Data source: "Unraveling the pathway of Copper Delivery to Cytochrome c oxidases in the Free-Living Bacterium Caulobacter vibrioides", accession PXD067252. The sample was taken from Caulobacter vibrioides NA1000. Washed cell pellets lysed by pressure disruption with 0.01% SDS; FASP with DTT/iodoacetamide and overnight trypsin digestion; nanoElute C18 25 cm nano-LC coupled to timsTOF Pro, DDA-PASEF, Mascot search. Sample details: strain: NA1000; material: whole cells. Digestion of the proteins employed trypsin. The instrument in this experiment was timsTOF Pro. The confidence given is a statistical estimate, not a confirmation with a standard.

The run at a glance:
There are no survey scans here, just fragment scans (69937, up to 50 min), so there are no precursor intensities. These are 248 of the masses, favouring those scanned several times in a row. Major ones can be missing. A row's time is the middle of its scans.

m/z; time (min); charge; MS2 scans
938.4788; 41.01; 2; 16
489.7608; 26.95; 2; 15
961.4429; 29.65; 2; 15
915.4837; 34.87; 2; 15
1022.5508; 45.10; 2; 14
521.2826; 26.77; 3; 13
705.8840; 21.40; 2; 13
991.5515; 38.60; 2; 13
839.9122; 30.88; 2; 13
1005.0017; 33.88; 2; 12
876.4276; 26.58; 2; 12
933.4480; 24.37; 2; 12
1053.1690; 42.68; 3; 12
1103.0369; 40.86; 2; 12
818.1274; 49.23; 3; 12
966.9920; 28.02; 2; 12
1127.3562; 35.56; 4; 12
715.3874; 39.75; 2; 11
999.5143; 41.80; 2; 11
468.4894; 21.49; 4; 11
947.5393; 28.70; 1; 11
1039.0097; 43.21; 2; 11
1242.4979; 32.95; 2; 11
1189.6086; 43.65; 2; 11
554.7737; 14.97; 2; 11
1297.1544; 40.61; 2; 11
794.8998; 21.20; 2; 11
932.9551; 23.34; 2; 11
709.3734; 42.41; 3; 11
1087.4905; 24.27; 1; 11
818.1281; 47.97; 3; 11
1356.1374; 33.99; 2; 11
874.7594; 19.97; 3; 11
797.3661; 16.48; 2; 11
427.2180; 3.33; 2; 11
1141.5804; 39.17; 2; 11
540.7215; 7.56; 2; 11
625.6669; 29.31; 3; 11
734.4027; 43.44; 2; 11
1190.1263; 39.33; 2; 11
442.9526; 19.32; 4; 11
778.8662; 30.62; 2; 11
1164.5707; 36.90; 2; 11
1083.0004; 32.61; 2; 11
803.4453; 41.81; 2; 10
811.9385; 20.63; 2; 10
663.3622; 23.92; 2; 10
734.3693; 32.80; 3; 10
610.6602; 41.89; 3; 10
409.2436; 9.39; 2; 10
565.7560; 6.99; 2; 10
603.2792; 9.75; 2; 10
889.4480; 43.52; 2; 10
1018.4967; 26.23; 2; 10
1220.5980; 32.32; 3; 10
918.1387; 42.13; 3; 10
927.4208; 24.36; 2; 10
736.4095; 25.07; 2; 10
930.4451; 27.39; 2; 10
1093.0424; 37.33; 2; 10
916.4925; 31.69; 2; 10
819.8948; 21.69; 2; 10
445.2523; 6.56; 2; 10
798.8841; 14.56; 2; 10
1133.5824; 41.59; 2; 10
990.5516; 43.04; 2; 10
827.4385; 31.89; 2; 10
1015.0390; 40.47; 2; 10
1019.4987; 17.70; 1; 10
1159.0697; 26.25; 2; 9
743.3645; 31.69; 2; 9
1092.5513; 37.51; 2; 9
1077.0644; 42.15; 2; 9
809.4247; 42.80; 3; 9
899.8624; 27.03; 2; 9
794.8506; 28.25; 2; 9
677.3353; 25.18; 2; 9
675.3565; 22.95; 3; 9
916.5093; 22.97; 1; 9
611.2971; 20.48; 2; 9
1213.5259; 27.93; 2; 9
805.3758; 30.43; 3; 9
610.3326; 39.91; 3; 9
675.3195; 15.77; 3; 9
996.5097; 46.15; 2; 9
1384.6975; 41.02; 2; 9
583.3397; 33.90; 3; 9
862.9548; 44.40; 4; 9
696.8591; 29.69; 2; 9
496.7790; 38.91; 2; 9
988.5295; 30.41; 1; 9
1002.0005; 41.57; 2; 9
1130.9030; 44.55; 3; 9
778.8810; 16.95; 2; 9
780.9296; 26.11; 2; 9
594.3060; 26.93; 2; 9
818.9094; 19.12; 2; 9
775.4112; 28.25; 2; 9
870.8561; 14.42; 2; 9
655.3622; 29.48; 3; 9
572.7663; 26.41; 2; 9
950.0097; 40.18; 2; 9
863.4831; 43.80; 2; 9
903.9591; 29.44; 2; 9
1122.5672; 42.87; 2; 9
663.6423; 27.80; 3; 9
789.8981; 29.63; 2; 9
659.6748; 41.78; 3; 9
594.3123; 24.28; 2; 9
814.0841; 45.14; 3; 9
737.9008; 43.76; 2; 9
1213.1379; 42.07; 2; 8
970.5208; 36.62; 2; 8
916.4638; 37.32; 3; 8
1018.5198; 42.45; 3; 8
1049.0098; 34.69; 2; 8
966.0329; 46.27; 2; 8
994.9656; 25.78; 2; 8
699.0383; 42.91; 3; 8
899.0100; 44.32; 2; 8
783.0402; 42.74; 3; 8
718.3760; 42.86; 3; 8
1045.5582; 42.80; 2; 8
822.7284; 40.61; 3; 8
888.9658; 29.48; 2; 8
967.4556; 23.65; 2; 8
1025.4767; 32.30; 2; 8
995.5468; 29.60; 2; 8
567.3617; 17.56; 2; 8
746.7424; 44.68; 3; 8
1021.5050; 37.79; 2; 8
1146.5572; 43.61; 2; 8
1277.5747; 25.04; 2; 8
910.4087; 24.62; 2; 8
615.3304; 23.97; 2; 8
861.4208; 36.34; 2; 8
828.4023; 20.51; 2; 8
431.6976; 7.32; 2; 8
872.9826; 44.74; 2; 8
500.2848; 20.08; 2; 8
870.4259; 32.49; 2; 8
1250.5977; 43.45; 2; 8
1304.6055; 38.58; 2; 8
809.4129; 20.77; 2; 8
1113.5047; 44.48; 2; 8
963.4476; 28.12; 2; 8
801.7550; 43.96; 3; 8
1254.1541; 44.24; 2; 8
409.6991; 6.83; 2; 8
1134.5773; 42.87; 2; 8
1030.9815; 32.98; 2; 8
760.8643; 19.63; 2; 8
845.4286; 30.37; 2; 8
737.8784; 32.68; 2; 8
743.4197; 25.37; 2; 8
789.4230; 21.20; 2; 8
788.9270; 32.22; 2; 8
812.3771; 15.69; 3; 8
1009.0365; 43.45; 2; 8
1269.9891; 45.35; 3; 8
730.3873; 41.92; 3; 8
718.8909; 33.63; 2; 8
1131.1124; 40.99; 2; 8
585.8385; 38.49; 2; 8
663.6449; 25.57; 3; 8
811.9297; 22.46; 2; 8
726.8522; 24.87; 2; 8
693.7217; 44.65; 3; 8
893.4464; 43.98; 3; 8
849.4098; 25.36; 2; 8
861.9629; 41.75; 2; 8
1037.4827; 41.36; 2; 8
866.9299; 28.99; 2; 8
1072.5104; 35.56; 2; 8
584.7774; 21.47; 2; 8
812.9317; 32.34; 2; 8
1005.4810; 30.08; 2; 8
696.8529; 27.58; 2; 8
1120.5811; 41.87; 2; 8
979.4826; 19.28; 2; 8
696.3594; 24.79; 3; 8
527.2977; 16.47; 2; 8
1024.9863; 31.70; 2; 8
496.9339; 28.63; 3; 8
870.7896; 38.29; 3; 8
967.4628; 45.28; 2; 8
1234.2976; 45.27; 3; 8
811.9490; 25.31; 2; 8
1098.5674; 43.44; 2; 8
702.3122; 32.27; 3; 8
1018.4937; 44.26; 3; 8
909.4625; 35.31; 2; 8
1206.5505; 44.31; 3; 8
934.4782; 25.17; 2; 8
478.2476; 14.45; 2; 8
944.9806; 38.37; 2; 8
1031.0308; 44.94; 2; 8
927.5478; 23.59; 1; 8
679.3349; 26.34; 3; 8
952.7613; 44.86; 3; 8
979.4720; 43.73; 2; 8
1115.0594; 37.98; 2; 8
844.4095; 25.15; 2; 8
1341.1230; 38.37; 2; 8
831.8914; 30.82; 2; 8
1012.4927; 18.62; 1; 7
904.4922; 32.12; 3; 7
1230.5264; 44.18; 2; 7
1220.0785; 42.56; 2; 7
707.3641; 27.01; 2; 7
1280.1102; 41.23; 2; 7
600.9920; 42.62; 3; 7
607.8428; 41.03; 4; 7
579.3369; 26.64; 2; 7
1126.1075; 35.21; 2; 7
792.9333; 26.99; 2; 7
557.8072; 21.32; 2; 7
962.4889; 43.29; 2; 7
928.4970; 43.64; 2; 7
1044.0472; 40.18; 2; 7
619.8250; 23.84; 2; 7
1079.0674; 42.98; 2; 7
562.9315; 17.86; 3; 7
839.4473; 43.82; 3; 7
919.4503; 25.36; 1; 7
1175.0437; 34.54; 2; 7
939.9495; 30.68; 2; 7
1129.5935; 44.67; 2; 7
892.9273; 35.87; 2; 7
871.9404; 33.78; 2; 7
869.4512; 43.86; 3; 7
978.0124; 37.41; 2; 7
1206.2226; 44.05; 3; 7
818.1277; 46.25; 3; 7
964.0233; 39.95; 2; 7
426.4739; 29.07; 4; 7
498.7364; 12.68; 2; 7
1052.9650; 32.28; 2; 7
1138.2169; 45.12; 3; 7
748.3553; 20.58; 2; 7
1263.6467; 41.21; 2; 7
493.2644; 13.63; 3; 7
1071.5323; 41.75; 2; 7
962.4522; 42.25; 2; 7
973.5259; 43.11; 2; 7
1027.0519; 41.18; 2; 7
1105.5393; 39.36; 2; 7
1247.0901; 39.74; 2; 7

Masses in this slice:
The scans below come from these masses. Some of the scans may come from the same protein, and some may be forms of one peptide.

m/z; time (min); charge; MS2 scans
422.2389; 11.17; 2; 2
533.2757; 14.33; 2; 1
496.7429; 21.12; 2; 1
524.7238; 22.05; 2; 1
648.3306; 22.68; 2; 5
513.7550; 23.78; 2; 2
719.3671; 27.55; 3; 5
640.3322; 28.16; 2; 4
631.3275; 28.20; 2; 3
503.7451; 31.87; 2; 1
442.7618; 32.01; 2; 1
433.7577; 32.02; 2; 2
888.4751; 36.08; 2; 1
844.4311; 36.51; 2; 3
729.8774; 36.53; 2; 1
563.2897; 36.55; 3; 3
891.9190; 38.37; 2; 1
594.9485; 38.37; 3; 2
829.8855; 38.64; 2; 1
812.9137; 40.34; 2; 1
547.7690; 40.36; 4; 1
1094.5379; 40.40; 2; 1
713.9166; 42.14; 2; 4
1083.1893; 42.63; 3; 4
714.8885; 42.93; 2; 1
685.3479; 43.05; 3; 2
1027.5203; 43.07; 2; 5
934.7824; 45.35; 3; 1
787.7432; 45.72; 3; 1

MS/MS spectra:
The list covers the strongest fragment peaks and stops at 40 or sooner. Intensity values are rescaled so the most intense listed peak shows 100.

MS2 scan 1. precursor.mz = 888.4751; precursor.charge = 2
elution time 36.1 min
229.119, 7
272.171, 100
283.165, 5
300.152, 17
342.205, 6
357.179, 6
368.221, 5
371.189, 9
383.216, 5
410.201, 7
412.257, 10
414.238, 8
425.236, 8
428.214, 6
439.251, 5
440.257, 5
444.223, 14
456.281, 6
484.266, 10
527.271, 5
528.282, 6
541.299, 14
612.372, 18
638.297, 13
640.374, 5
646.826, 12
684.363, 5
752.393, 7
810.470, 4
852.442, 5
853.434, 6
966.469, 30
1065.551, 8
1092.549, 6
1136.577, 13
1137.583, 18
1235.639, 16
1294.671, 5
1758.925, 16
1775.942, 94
Rank 1: LDLAAGVAVNTLGHGDPR
Certainty: 99%
Also possible: none
Ion assignments:
272.171	y2
1775.942	parent
966.469	y9
612.372	a7
1137.583	y11 isotope
1235.639	y12
541.299	b6
444.223	y4
1136.577	y11
638.297	y6
1065.551	y10
229.119	b2
342.205	b3
640.374	b7
852.442	y8
810.470	b9

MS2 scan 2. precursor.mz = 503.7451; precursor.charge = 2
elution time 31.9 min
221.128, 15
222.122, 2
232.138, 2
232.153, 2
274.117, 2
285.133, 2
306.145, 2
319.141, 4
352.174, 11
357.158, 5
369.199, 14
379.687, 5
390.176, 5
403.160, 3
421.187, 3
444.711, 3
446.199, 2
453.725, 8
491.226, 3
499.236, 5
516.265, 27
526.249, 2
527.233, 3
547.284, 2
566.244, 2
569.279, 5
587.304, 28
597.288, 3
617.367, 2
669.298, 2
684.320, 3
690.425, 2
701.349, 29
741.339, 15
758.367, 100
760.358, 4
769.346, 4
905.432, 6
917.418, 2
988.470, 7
Rank 1: TFGNAFHGR
Certainty: 99%
Also possible: none
Ion assignments:
758.367	y7
701.349	y6
587.304	y5
516.265	y4
741.339	y7-NH3
221.128	a2
369.199	y3
352.174	y3-NH3
905.432	y8
499.236	y4-NH3
379.687	y7++
390.176	FGNA internal
319.141	FGN internal
684.320	y6-NH3
491.226	b5
403.160	b4-NH3
444.711	y8-NH3++
306.145	b3
285.133	FH internal
232.138	y2

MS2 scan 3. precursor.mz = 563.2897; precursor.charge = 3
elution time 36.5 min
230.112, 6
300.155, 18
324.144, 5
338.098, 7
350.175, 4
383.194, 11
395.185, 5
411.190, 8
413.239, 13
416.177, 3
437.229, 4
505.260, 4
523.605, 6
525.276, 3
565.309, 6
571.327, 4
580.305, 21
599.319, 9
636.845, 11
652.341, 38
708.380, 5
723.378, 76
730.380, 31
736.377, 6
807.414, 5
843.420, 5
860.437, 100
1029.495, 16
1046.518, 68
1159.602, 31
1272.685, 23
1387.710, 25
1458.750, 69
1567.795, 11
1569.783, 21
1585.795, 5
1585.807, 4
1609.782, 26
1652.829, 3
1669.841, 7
Rank 1: TQADILWHASNLYR
Certainty: 99%
Also possible: none
Ion assignments:
860.437	y7
723.378	y6
1458.750	y12
1046.518	y8
652.341	y5
1159.602	y9
1387.710	y11
1272.685	y10
580.305	y9++
1569.783	y13-NH3
300.155	ADI internal
1029.495	y8-NH3
413.239	ADIL internal
636.845	y10++
230.112	b2
565.309	y4
324.144	WH internal
395.185	WHA internal
437.229	LWH internal
416.177	b4

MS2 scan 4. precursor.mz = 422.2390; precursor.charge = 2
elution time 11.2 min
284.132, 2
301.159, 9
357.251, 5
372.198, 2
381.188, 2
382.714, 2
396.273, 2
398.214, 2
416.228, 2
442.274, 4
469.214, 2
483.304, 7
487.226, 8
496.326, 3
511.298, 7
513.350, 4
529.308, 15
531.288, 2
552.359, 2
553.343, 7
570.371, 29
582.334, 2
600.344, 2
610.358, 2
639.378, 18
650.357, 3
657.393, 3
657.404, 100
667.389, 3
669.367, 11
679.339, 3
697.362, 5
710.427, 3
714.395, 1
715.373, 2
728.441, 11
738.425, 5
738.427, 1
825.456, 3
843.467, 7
Rank 1: DASGRPLK
Certainty: 99%
Also possible: none
Ion assignments:
657.404	y6
570.371	y5
728.441	y7
669.367	a7
301.159	SGR internal
487.226	b5
843.467	parent
553.343	y5-NH3
697.362	b7
357.251	y3
513.350	y4
710.427	y7-H2O
496.326	y4-NH3
469.214	b5-H2O
284.132	b6-NH3++
372.198	ASGR internal
398.214	SGRP internal

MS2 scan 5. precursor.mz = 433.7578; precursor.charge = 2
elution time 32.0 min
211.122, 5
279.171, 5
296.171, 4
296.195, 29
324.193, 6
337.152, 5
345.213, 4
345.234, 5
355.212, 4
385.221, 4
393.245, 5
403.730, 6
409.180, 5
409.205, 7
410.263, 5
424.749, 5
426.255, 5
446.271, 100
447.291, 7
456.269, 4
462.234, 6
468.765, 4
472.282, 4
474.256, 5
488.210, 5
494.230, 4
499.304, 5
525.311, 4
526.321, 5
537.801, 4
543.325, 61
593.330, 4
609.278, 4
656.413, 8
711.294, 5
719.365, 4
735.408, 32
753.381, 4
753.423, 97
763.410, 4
Rank 1: ID[-18.0106]LPTAVR
Certainty: 90%
Also possible: none
Ion assignments:
446.271	y4
753.423	y7
543.325	y5
735.408	y7-H2O
296.195	a3
656.413	y6
409.205	D[-18.0106]LPT internal
324.193	b3
424.749	parent-H2O++
525.311	y5-H2O
593.330	b6

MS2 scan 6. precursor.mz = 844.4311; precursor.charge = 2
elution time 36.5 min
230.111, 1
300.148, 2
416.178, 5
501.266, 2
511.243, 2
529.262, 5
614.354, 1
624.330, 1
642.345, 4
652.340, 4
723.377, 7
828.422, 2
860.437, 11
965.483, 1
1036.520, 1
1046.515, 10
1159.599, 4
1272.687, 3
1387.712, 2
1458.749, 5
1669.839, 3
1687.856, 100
The same neutral mass as scan 3, at another charge and at about the same time. The peaks in common include scan 3's y5, y6, y7, y8, y9, y10, y11 and y12.
Rank 1: TQADILWHASNLYR
Certainty: 99%
Also possible: none
Ion assignments:
1687.856	parent
860.437	y7
1046.515	y8
723.377	y6
416.178	b4
529.262	b5
1458.749	y12
642.345	b6
1159.599	y9
652.340	y5
1272.687	y10
1387.712	y11
501.266	a5
828.422	b7
965.483	b8
1036.520	b9
624.330	b6-H2O
230.111	b2
614.354	a6

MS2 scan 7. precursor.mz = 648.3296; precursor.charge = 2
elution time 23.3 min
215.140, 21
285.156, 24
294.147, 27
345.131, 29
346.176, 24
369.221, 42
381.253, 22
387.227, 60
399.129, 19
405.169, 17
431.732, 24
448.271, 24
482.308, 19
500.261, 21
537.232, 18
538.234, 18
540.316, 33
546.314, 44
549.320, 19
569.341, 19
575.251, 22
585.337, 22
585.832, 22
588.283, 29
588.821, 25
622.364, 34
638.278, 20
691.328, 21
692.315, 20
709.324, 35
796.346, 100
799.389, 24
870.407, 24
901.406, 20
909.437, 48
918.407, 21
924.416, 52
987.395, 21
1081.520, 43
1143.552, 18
Rank 1: TLATISATDQM[+15.9949]K
Certainty: 99%
Also possible: none
Ion assignments:
796.346	y7
387.227	b4
909.437	y8
1081.520	y10
709.324	y6
294.147	y2
215.140	b2
638.278	y5
537.232	y4

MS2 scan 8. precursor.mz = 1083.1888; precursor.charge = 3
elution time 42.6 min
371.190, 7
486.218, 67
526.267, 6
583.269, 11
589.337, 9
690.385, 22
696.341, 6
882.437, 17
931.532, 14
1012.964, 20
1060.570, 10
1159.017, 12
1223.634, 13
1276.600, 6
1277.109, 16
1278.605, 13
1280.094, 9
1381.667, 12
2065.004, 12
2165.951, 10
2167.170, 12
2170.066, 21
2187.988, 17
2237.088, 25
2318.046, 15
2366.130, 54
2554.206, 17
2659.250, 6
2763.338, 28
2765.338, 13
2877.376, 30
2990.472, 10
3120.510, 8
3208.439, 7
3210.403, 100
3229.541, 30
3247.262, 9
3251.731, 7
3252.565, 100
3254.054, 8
Rank 1: GAELDPLWETADADRGNNVYEGAITPMTLK
Certainty: 90%
Also possible: none
Ion assignments:
486.218	b5
2366.130	y22
2877.376	y26
2237.088	y21
690.385	y6
1012.964	b19++
882.437	b8
2187.988	b20
1277.109	y23++ isotope
931.532	y9
1223.634	y11
1159.017	b21++
1381.667	y25++
2065.004	y19
583.269	b6
2990.472	y27
1060.570	y10
589.337	y5
371.190	b4
1276.600	y23++
2659.250	b25
526.267	PLWE internal

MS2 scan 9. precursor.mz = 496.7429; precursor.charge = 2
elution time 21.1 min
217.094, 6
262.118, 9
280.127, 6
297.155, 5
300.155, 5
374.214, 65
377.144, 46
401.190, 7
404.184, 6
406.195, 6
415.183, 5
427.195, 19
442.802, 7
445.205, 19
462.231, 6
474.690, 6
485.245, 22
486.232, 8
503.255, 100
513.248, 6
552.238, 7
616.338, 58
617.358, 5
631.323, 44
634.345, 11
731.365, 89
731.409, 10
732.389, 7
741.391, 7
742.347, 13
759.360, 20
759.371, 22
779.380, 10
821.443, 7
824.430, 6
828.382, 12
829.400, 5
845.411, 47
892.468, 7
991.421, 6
Rank 1: FNDIEGAAR
Certainty: 99%
Also possible: none
Ion assignments:
503.255	y5
731.365	y7
374.214	y4
616.338	y6
845.411	y8
377.144	b3
485.245	y5-H2O
828.382	y8-NH3
262.118	b2
486.232	y5-NH3
300.155	IEG internal
415.183	DIEG internal

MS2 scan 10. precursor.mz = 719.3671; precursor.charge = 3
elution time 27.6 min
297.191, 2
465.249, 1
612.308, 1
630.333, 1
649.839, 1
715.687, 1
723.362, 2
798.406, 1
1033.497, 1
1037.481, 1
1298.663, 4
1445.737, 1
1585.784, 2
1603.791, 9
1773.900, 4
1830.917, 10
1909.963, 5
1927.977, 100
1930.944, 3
Rank 1: VEPGGLGTFPAEEPKKDDAAK
Certainty: 90%
Also possible: none
Ion assignments:
1927.977	y19
1830.917	y18
1603.791	y15
1909.963	y19-H2O
1298.663	y12
1773.900	y17
723.362	y13++
1585.784	y15-H2O
649.839	y12++
1445.737	y13

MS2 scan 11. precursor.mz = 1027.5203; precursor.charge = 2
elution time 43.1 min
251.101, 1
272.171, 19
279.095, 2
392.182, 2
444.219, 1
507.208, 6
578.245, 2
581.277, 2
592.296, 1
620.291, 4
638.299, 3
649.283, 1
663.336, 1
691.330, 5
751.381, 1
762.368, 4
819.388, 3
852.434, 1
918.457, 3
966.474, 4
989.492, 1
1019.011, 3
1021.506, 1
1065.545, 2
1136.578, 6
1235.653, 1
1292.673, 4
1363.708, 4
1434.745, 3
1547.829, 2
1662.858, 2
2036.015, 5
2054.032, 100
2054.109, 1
Against scan 1, this peptide measures about 278.09 Da heavier. The peaks in common include that scan's y2, y4, y6, y8, y9, y10, y11 and y12. Moved by the same mass: scan 1's b2 to 507.208 (b4 here), b3 to 620.291 (b5 here), b6 to 819.388 (b8 here), b7 to 918.457 (b9 here).
Rank 1: DYLDLAAGVAVNTLGHGDPR
Certainty: 99%
Also possible: none
Ion assignments:
2054.032	parent
272.171	y2
507.208	b4
1136.578	y11
691.330	b6
1292.673	y13
762.368	b7
966.474	y9
620.291	b5
1363.708	y14
638.299	y6
819.388	b8
1434.745	y15
918.457	b9
1019.011	parent-NH3++
1065.545	y10
392.182	b3
1547.829	y16
581.277	y5
279.095	b2
1662.858	y17
989.492	b10
1235.653	y12
852.434	y8
751.381	y7
251.101	a2
592.296	a5
444.219	y4
663.336	a6

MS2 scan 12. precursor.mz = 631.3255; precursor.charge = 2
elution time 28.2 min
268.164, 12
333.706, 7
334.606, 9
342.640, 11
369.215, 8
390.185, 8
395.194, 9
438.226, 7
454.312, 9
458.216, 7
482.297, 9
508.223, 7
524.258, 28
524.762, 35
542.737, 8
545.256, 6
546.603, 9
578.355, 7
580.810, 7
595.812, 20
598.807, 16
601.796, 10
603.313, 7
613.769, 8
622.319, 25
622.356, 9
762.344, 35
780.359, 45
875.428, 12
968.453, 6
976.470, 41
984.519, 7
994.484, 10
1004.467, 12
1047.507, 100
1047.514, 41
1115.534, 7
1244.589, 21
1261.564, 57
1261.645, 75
Rank 1: TLAT[-18.0106]ISATDQMK
Certainty: 15%
Also possible: TLATIS[-18.0106]ATDQMK, 10%; other, 75%
The doubt is over which residue is modified.
Ion assignments (best match):
1261.645	parent
780.359	y7
976.470	y9
1047.514	y10
524.762	y10++ isotope
762.344	y7-H2O
524.258	y10++
622.319	parent-H2O++
268.164	b3-H2O
875.428	y8-H2O
622.356	b7-H2O
482.297	b5
369.215	b4
1115.534	b11
438.226	y8-H2O++
984.519	b10
580.810	y11++

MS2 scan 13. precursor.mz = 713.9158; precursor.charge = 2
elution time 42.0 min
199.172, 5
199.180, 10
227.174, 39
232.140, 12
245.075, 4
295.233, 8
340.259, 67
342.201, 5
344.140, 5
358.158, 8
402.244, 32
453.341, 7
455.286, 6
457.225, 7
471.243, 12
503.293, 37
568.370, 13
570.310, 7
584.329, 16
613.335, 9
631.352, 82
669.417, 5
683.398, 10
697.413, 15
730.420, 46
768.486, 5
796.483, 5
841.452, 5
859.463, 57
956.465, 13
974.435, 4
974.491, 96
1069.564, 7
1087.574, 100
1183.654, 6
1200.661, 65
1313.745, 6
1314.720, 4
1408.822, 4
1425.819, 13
Rank 1: LLILDEVQTGIGR
Certainty: 99%
Also possible: none
Ion assignments:
1087.574	y10
974.491	y9
631.352	y6
340.259	b3
1200.661	y11
859.463	y8
730.420	y7
227.174	b2
503.293	y5
402.244	y4
697.413	b6
568.370	b5
471.243	ILDE internal
232.140	y2
199.180	a2
613.335	y6-H2O
358.158	LDE internal
453.341	b4
1069.564	y10-H2O
1313.745	y12
455.286	LILD internal
841.452	y8-H2O
342.201	ILD internal
796.483	b7
669.417	a6
768.486	a7
245.075	DE internal

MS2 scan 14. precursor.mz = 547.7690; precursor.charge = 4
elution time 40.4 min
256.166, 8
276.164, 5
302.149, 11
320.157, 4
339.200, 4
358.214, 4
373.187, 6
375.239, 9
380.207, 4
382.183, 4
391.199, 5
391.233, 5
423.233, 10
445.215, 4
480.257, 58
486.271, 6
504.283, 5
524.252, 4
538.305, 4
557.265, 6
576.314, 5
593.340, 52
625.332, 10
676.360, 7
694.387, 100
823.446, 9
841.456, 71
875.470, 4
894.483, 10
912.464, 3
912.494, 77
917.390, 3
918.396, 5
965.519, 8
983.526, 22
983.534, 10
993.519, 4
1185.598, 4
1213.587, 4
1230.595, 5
Rank 1: QEDPKAEHPVVMAMSFFPK
Certainty: 60%
Also possible: other, 40%
Ion assignments:
625.332	y5
557.265	b10-H2O++
918.396	b8-NH3
391.233	y3
1230.595	b11
1213.587	b11-NH3
538.305	y4

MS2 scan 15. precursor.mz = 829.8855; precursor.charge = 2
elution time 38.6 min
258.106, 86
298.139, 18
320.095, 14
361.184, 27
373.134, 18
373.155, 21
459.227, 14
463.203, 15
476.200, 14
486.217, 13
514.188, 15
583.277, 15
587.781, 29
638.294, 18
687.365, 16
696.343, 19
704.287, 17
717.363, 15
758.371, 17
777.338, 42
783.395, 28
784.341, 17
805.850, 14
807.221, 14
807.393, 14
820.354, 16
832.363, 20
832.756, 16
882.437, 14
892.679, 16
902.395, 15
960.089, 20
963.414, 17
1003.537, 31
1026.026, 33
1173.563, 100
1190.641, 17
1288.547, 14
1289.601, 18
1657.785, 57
Against scan 8, this peptide measures about 1588.79 Da lighter. Recurring here: scan 8's b5, b6 and b8. Moved by the same mass: that scan's y22 to 777.338 (y7 here).
Rank 1: GAELDPLWETADADR
Certainty: 90%
Also possible: none
Ion assignments:
1173.563	y10
258.106	b3
777.338	y7
361.184	y3
696.343	b7
373.134	ADAD internal
963.414	y8
583.277	b6
882.437	b8
486.217	b5

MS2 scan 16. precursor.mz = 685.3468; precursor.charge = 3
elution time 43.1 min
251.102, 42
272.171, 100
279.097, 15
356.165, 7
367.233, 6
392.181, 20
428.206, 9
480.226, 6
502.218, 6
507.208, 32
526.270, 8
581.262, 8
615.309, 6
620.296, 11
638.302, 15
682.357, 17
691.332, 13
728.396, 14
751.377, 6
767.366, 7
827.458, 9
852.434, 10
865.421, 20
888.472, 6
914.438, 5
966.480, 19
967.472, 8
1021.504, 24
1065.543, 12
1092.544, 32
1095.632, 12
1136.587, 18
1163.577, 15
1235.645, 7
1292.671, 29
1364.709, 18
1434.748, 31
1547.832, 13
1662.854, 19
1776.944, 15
The same neutral mass as scan 11, in a different charge state and at about the same time. Recurring here: scan 11's y9, y10, y11, y12, y13, y15, y16 and y17.
Rank 1: DYLDLAAGVAVNTLGHGDPR
Certainty: 99%
Also possible: none
Ion assignments:
272.171	y2
251.102	a2
507.208	b4
1434.748	y15
1292.671	y13
392.181	b3
1662.854	y17
966.480	y9
1136.587	y11
682.357	y14++
638.302	y6
279.097	b2
691.332	b6
1547.832	y16
1065.543	y10
620.296	b5
852.434	y8
1235.645	y12
888.472	y18++
751.377	y7

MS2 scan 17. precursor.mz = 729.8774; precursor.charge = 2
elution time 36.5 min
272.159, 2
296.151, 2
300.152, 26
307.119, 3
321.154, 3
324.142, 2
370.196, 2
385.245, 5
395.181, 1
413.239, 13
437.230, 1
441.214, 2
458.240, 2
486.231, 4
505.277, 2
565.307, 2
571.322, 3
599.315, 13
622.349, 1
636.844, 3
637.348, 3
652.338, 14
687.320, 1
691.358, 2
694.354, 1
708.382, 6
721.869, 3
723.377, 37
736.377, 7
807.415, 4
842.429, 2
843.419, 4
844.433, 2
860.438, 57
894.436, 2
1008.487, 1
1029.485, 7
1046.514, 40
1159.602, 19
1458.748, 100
Compared with scan 3, this peptide measures about 229.11 Da lighter. Shared peaks include that scan's y4, y5, y6, y7, y8, y9 and y10++.
Rank 1: ADILWHASNLYR
Certainty: 99%
Also possible: none
Ion assignments:
1458.748	parent
860.438	y7
1046.514	y8
723.377	y6
300.152	b3
1159.602	y9
652.338	y5
413.239	b4
599.315	b5
736.377	b6
1029.485	y8-NH3
708.382	a6
385.245	a4
843.419	y7-NH3
807.415	b7
637.348	y10++ isotope
321.154	y2-NH3
636.844	y10++
571.322	a5
296.151	WH-CO internal
272.159	a3
565.307	y4
324.142	WH internal
842.429	y7-H2O
894.436	b8
437.230	LWH internal
1008.487	b9
694.354	y11++
395.181	WHA internal

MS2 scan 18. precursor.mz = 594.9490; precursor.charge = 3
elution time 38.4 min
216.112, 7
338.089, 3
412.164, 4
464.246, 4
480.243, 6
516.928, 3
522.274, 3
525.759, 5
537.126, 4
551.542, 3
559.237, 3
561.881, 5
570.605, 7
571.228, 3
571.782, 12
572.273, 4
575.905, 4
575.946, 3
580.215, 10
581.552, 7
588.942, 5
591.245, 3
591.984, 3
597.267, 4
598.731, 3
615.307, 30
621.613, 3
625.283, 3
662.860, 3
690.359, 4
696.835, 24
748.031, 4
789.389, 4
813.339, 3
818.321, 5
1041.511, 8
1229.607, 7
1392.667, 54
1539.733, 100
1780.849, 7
Rank 1: GWFYSTDHVDISLDK
Certainty: 90%
Also possible: none
Ion assignments:
1539.733	y13
1392.667	y12
615.307	y11++
696.835	y12++
571.782	y10++
1041.511	y9
1229.607	y11
216.112	a2
588.942	parent-H2O+++
690.359	y6
575.946	y14+++

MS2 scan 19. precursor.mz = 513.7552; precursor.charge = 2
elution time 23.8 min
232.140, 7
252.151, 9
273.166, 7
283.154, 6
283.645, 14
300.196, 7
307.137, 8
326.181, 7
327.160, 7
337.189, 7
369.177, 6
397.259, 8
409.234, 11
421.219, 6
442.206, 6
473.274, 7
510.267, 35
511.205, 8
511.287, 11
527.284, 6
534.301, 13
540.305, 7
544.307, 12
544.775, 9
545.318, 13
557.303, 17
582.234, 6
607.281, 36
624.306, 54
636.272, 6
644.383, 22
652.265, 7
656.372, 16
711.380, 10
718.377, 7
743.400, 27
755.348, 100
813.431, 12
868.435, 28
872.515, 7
Rank 1: SALMNTYAR
Certainty: 99%
Also possible: none
Ion assignments:
755.348	y6
624.306	y5
607.281	y5-NH3
510.267	y4
868.435	y7
369.177	y6-H2O++

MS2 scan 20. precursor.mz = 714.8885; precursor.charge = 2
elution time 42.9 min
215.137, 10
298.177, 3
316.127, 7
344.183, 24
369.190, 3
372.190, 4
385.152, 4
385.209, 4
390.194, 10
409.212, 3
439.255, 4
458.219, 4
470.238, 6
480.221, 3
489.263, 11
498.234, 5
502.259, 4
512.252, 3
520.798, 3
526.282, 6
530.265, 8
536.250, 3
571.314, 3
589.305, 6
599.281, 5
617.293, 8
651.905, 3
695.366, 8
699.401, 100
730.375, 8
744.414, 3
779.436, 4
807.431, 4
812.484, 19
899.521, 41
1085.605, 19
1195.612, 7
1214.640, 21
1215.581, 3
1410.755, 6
Rank 1: TIEWSLPLVENK
Certainty: 99%
Also possible: none
Ion assignments:
699.401	y6
899.521	y8
344.183	b3
1214.640	y10
812.484	y7
1085.605	y9
489.263	y4
390.194	y3
215.137	b2
617.293	b5
530.265	b4
730.375	b6
316.127	EW internal
599.281	b5-H2O
372.190	y3-H2O
439.255	PLVE internal
298.177	SLP internal
512.252	b4-H2O

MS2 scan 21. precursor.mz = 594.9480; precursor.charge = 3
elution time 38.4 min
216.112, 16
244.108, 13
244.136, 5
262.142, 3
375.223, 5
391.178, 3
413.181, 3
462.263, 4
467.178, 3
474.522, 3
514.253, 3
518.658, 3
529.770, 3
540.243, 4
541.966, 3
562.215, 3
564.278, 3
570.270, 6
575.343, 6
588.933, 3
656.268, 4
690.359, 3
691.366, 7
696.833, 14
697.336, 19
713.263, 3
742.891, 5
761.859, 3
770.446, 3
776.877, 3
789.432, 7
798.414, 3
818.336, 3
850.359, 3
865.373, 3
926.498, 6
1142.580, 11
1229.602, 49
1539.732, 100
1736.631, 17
Same precursor as scan 18 and at about the same time. Shared peaks include scan 18's y6, y11, y12++ and y13.
Rank 1: GWFYSTDHVDISLDK
Certainty: 99%
Also possible: none
Ion assignments:
1539.732	y13
1229.602	y11
697.336	y12++ isotope
216.112	a2
696.833	y12++
244.108	b2
1142.580	y10
789.432	y7
575.343	y5
926.498	y8
375.223	y3
462.263	y4
690.359	y6
262.142	y2
391.178	b3
467.178	YSTD internal
761.859	y13-NH3++

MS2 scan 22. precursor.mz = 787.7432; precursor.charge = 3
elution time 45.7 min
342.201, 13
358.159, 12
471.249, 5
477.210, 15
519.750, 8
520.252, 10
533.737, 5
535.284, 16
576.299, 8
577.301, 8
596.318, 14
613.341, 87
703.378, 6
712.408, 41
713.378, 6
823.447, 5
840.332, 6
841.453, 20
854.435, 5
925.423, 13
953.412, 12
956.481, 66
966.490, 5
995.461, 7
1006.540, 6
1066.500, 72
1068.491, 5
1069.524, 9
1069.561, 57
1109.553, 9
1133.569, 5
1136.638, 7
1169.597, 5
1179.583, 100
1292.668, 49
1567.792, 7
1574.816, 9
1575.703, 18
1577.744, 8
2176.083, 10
Rank 1: ALC[+57.0215]DQHDLLLILDEVQT[-18.0106]GIGR
Certainty: 35%
Also possible: other, 65%
Ion assignments:
1179.583	b10
613.341	y6
1066.500	b9
956.481	y9
1069.561	y10
1292.668	b11
712.408	y7
841.453	y8
535.284	y10++
477.210	b8++
596.318	y6-NH3
342.201	DLL internal
925.423	a8
358.159	LDE internal
953.412	b8
703.378	b12++
840.332	b7
823.447	y8-H2O

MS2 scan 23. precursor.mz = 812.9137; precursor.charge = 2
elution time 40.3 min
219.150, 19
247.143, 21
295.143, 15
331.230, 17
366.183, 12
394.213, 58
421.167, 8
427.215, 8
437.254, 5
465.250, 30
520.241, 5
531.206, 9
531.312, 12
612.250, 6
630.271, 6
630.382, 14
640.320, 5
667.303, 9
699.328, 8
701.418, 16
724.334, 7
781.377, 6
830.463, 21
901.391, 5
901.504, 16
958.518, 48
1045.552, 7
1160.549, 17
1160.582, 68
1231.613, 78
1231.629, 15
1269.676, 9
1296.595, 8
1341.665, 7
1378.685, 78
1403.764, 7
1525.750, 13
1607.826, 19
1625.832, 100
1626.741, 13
Rank 1: VFFAN[+0.9840]SGAEAVEAAIK
Certainty: 99%
Also possible: none
Ion assignments:
1378.685	y14
1231.613	y13
1160.582	y12
394.213	b3
958.518	y10
465.250	b4
830.463	y8
247.143	b2
219.150	a2
331.230	y3
701.418	y7
901.504	y9
295.143	FF internal
630.382	y6
1525.750	y15
531.312	y5
366.183	FFA internal
667.303	b6
1045.552	y11
724.334	b7
437.254	a4

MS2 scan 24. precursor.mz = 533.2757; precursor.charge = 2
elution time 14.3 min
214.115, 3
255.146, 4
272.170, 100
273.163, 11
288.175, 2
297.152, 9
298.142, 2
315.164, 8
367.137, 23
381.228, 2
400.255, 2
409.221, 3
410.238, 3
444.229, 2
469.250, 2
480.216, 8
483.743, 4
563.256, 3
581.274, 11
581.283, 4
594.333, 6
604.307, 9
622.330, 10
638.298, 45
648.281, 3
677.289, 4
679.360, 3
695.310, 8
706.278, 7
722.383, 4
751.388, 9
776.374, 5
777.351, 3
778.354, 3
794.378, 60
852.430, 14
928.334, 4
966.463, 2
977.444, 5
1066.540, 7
Relative to scan 1, the neutral mass is about 710.40 Da lighter. Recurring here: scan 1's y2, y6, y8 and y9.
Rank 1: VNTLGHGDPR
Certainty: 99%
Also possible: none
Ion assignments:
272.170	y2
794.378	b8
638.298	y6
367.137	GHGD internal
852.430	y8
622.330	b6
751.388	y7
297.152	b3-H2O
315.164	b3
594.333	a6
776.374	b8-H2O
483.743	y9++
255.146	y2-NH3
581.283	y5
679.360	b7
409.221	TLGH internal
410.238	b4-H2O
777.351	b8-NH3
214.115	b2
966.463	y9
298.142	b3-NH3

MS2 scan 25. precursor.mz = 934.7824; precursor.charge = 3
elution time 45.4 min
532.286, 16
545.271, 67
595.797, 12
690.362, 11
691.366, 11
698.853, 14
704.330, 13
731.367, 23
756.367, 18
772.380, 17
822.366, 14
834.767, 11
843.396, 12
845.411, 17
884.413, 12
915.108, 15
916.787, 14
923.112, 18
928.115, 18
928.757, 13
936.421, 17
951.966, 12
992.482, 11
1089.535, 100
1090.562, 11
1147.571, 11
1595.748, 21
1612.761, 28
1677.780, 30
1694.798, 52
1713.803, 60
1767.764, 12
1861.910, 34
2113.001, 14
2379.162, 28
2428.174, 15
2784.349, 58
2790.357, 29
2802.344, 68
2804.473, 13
Rank 1: VREGFTPLYDAFDTTPFNDIEGAAR
Certainty: 90%
Also possible: none
Ion assignments:
1089.535	y10
2802.344	parent
545.271	y10++
1713.803	b15
1612.761	b14
731.367	y7
1595.748	b14-NH3
756.367	b13++
845.411	y8
532.286	b9++
698.853	b12++
2113.001	y19
595.797	y11++
690.362	b6
992.482	y9

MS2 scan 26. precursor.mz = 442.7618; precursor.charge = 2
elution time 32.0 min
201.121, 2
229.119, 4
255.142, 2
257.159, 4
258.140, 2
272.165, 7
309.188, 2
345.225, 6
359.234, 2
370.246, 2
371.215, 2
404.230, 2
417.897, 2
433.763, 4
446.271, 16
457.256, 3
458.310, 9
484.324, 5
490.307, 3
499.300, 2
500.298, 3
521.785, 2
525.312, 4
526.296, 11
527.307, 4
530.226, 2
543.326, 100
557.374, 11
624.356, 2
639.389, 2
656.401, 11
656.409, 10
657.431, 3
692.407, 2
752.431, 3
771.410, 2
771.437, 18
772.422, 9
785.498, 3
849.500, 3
Relative to scan 5, this peptide measures about 18.01 Da heavier. Shared peaks include that scan's y4, y5 and y6. Shifted by that mass: scan 5's y7 to 771.437.
Rank 1: IDLPTAVR
Certainty: 99%
Also possible: none
Ion assignments:
543.326	y5
771.437	y7
446.271	y4
526.296	y5-NH3
656.409	y6
272.165	y5++
345.225	y3
257.159	y2-NH3
525.312	y5-H2O
229.119	b2
433.763	parent-H2O++
639.389	y6-NH3
201.121	a2
692.407	b7-H2O

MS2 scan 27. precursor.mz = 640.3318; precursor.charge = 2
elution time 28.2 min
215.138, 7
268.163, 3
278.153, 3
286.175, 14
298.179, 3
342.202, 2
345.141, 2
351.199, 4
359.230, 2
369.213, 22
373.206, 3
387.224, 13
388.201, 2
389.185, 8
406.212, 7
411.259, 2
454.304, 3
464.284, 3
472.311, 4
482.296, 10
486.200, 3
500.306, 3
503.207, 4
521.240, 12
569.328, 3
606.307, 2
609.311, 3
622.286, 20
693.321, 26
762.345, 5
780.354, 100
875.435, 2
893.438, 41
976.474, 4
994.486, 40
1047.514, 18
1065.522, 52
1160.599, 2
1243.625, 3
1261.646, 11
Relative to scan 7, this peptide measures about 16.00 Da lighter. The peaks in common include scan 7's b2 and b4. Shifted by that mass: scan 7's y2 to 278.153, y4 to 521.240, y5 to 622.286, y6 to 693.321, y7 to 780.354.
Rank 1: TLATISATDQMK
Certainty: 99%
Also possible: none
Ion assignments:
780.354	y7
1065.522	y10
893.438	y8
994.486	y9
693.321	y6
369.213	b4-H2O
622.286	y5
1047.514	y10-H2O
286.175	b3
387.224	b4
521.240	y4
482.296	b5-H2O
389.185	y3-NH3
215.138	b2
406.212	y3
762.345	y7-H2O
976.474	y9-H2O
472.311	a5
278.153	y2
268.163	b3-H2O
500.306	b5
373.206	ATIS internal
569.328	b6-H2O
1160.599	y11-H2O
388.201	y3-H2O
359.230	a4
875.435	y8-H2O
345.141	TDQ internal

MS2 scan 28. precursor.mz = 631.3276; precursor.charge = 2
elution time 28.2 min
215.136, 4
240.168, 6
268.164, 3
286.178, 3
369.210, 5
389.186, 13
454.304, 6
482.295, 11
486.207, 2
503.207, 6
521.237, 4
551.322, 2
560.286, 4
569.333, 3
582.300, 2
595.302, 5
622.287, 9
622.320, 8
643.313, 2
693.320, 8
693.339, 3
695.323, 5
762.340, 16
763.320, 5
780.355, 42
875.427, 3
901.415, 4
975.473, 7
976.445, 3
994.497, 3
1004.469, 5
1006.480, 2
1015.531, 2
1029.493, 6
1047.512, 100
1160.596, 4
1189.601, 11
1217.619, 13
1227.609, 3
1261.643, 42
Against scan 27, the neutral mass is about 18.01 Da lighter. Recurring here: that scan's b2, b3, y4, y5, y6 and y7. Shifted by that mass: scan 27's b4 to 369.210, b5 to 482.295, y10 to 1047.512.
Rank 1: TLAT[-18.0106]ISATDQMK
Certainty: 70%
Also possible: TLATIS[-18.0106]ATDQMK, 10%; other, 20%
The doubt is over which residue is modified.
Ion assignments (best match):
1047.512	y10
780.355	y7
1261.643	parent
762.340	y7-H2O
389.186	y3-NH3
482.295	b5
622.287	y5
693.320	y6
622.320	parent-H2O++
454.304	a5
1029.493	y10-H2O
763.320	y7-NH3
369.210	b4
521.237	y4
1160.596	y11
215.136	b2
875.427	y8-H2O
268.164	b3-H2O
569.333	b6
286.178	b3
551.322	b6-H2O

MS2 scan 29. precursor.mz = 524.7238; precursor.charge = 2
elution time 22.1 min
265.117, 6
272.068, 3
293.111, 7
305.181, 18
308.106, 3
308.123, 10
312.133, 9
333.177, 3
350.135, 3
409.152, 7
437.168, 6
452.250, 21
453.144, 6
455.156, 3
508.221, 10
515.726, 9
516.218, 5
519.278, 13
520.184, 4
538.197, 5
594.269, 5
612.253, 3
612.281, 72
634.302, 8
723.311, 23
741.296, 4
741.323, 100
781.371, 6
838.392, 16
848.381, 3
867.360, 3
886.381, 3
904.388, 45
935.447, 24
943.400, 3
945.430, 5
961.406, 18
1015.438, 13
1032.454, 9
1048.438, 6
Rank 1: SGYEC[+57.0215]FTGK
Certainty: 99%
Also possible: none
Ion assignments:
741.323	y6
612.281	y5
904.388	y7
723.311	y6-H2O
452.250	y4
305.181	y3
961.406	y8
308.123	b3
293.111	YE internal
409.152	C[+57.0215]FT internal
265.117	YE-CO internal
1048.438	parent
453.144	YEC[+57.0215] internal
437.168	b4
594.269	y5-H2O
538.197	EC[+57.0215]FT internal
943.400	y8-H2O
350.135	GYE internal
308.106	C[+57.0215]F internal
886.381	y7-H2O
Likely interfering peptide: NPGFDSVEGK (2+), giving y3 333.177, y5 519.278, y6 634.302, y7 781.371, y8 838.392, y9 935.447

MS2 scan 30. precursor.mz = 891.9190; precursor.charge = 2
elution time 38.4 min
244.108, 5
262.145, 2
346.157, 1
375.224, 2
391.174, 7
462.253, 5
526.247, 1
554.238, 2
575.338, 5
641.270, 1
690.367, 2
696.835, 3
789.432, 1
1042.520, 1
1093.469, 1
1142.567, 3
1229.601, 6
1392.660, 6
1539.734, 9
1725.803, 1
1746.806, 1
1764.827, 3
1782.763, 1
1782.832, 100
Same neutral mass as scan 21, in a different charge state and at about the same time. Recurring here: that scan's y4, y5, y6, y7, y10, y11, y12++ and y13.
Rank 1: GWFYSTDHVDISLDK
Certainty: 99%
Also possible: none
Ion assignments:
1782.832	parent
1539.734	y13
391.174	b3
1392.660	y12
1229.601	y11
462.253	y4
244.108	b2
575.338	y5
696.835	y12++
1142.567	y10
690.367	y6
375.224	y3
554.238	b4
1725.803	y14
789.432	y7
641.270	b5
526.247	a4
1093.469	b9

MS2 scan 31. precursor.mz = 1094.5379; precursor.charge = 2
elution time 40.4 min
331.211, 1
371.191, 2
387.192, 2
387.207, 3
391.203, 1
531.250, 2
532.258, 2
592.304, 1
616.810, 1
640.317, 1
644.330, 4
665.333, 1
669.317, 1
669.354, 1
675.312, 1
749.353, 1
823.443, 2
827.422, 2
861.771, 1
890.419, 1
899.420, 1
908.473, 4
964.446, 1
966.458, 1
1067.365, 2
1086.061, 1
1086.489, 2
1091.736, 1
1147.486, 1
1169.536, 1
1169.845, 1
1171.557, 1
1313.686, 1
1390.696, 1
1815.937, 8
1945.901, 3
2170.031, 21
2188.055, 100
Rank 1: QEDPKAEHPVVMAMSFFPK
Certainty: 90%
Also possible: none
Ion assignments:
2188.055	parent
1815.937	y16
908.473	y16++
827.422	y7
964.446	b17-NH3++
899.420	b16++
669.317	b6
1390.696	y12
890.419	b16-H2O++

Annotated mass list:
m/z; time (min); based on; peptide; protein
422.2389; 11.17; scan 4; DASGRPLK; Membrane alanine aminopeptidase (A0A0H3C5Y0)
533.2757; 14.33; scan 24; VNTLGHGDPR; argD1
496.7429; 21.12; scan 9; FNDIEGAAR; argD1
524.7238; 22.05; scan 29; SGYEC[+57.0215]FTGK; Membrane alanine aminopeptidase (A0A0H3C5Y0)
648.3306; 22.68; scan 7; TLATISATDQM[+15.9949]K; argD1
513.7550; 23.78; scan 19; SALMNTYAR; argD1
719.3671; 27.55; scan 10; VEPGGLGTFPAEEPKKDDAAK; Membrane alanine aminopeptidase (A0A0H3C5Y0)
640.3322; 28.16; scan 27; TLATISATDQMK; argD1
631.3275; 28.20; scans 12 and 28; TLAT[-18.0106]ISATDQMK (uncertain); argD1, if the peptide is right
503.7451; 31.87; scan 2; TFGNAFHGR; argD1
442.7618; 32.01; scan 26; IDLPTAVR; Membrane alanine aminopeptidase (A0A0H3C5Y0)
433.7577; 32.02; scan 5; ID[-18.0106]LPTAVR; Membrane alanine aminopeptidase (A0A0H3C5Y0)
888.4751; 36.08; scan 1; LDLAAGVAVNTLGHGDPR; argD1
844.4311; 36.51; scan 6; TQADILWHASNLYR; argD1
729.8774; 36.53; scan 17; ADILWHASNLYR; argD1
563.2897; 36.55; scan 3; TQADILWHASNLYR; argD1
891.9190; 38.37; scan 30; GWFYSTDHVDISLDK; Membrane alanine aminopeptidase (A0A0H3C5Y0)
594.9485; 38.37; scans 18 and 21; GWFYSTDHVDISLDK; Membrane alanine aminopeptidase (A0A0H3C5Y0)
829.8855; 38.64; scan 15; GAELDPLWETADADR; Membrane alanine aminopeptidase (A0A0H3C5Y0)
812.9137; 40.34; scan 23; VFFAN[+0.9840]SGAEAVEAAIK; argD1
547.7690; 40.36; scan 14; QEDPKAEHPVVMAMSFFPK (uncertain); Membrane alanine aminopeptidase (A0A0H3C5Y0), if the peptide is right
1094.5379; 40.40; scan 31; QEDPKAEHPVVMAMSFFPK; Membrane alanine aminopeptidase (A0A0H3C5Y0)
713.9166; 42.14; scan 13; LLILDEVQTGIGR; argD1
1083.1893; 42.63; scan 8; GAELDPLWETADADRGNNVYEGAITPMTLK; Membrane alanine aminopeptidase (A0A0H3C5Y0)
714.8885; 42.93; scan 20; TIEWSLPLVENK; Membrane alanine aminopeptidase (A0A0H3C5Y0)
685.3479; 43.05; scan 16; DYLDLAAGVAVNTLGHGDPR; argD1
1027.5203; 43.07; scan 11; DYLDLAAGVAVNTLGHGDPR; argD1
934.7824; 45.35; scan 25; VREGFTPLYDAFDTTPFNDIEGAAR; argD1
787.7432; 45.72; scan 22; ALC[+57.0215]DQHDLLLILDEVQT[-18.0106]GIGR (only a guess); argD1, if the peptide is right

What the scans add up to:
- Scans 1, 2, 3, 6, 7, 9, 11, 13, 16, 17, 19, 23, 24, 25 and 27: 12 peptides of Acetylornithine aminotransferase 1 (argD1, Q9AAL3). These scans cover residues 2-10, 30-49, 56-69, 89-104, 123-168 and 209-221 of its 392 residues. Scans 12, 22 and 28 may belong here too.
- Scans 4, 5, 8, 10, 15, 18, 20, 21, 26, 29, 30 and 31: 9 peptides of Membrane alanine aminopeptidase (CCNA_01202, A0A0H3C5Y0). These scans cover residues 155-162, 172-179, 188-199, 205-213, 349-367, 584-598, 740-769 and 787-807 of its 807 residues. Scan 14 may belong here too.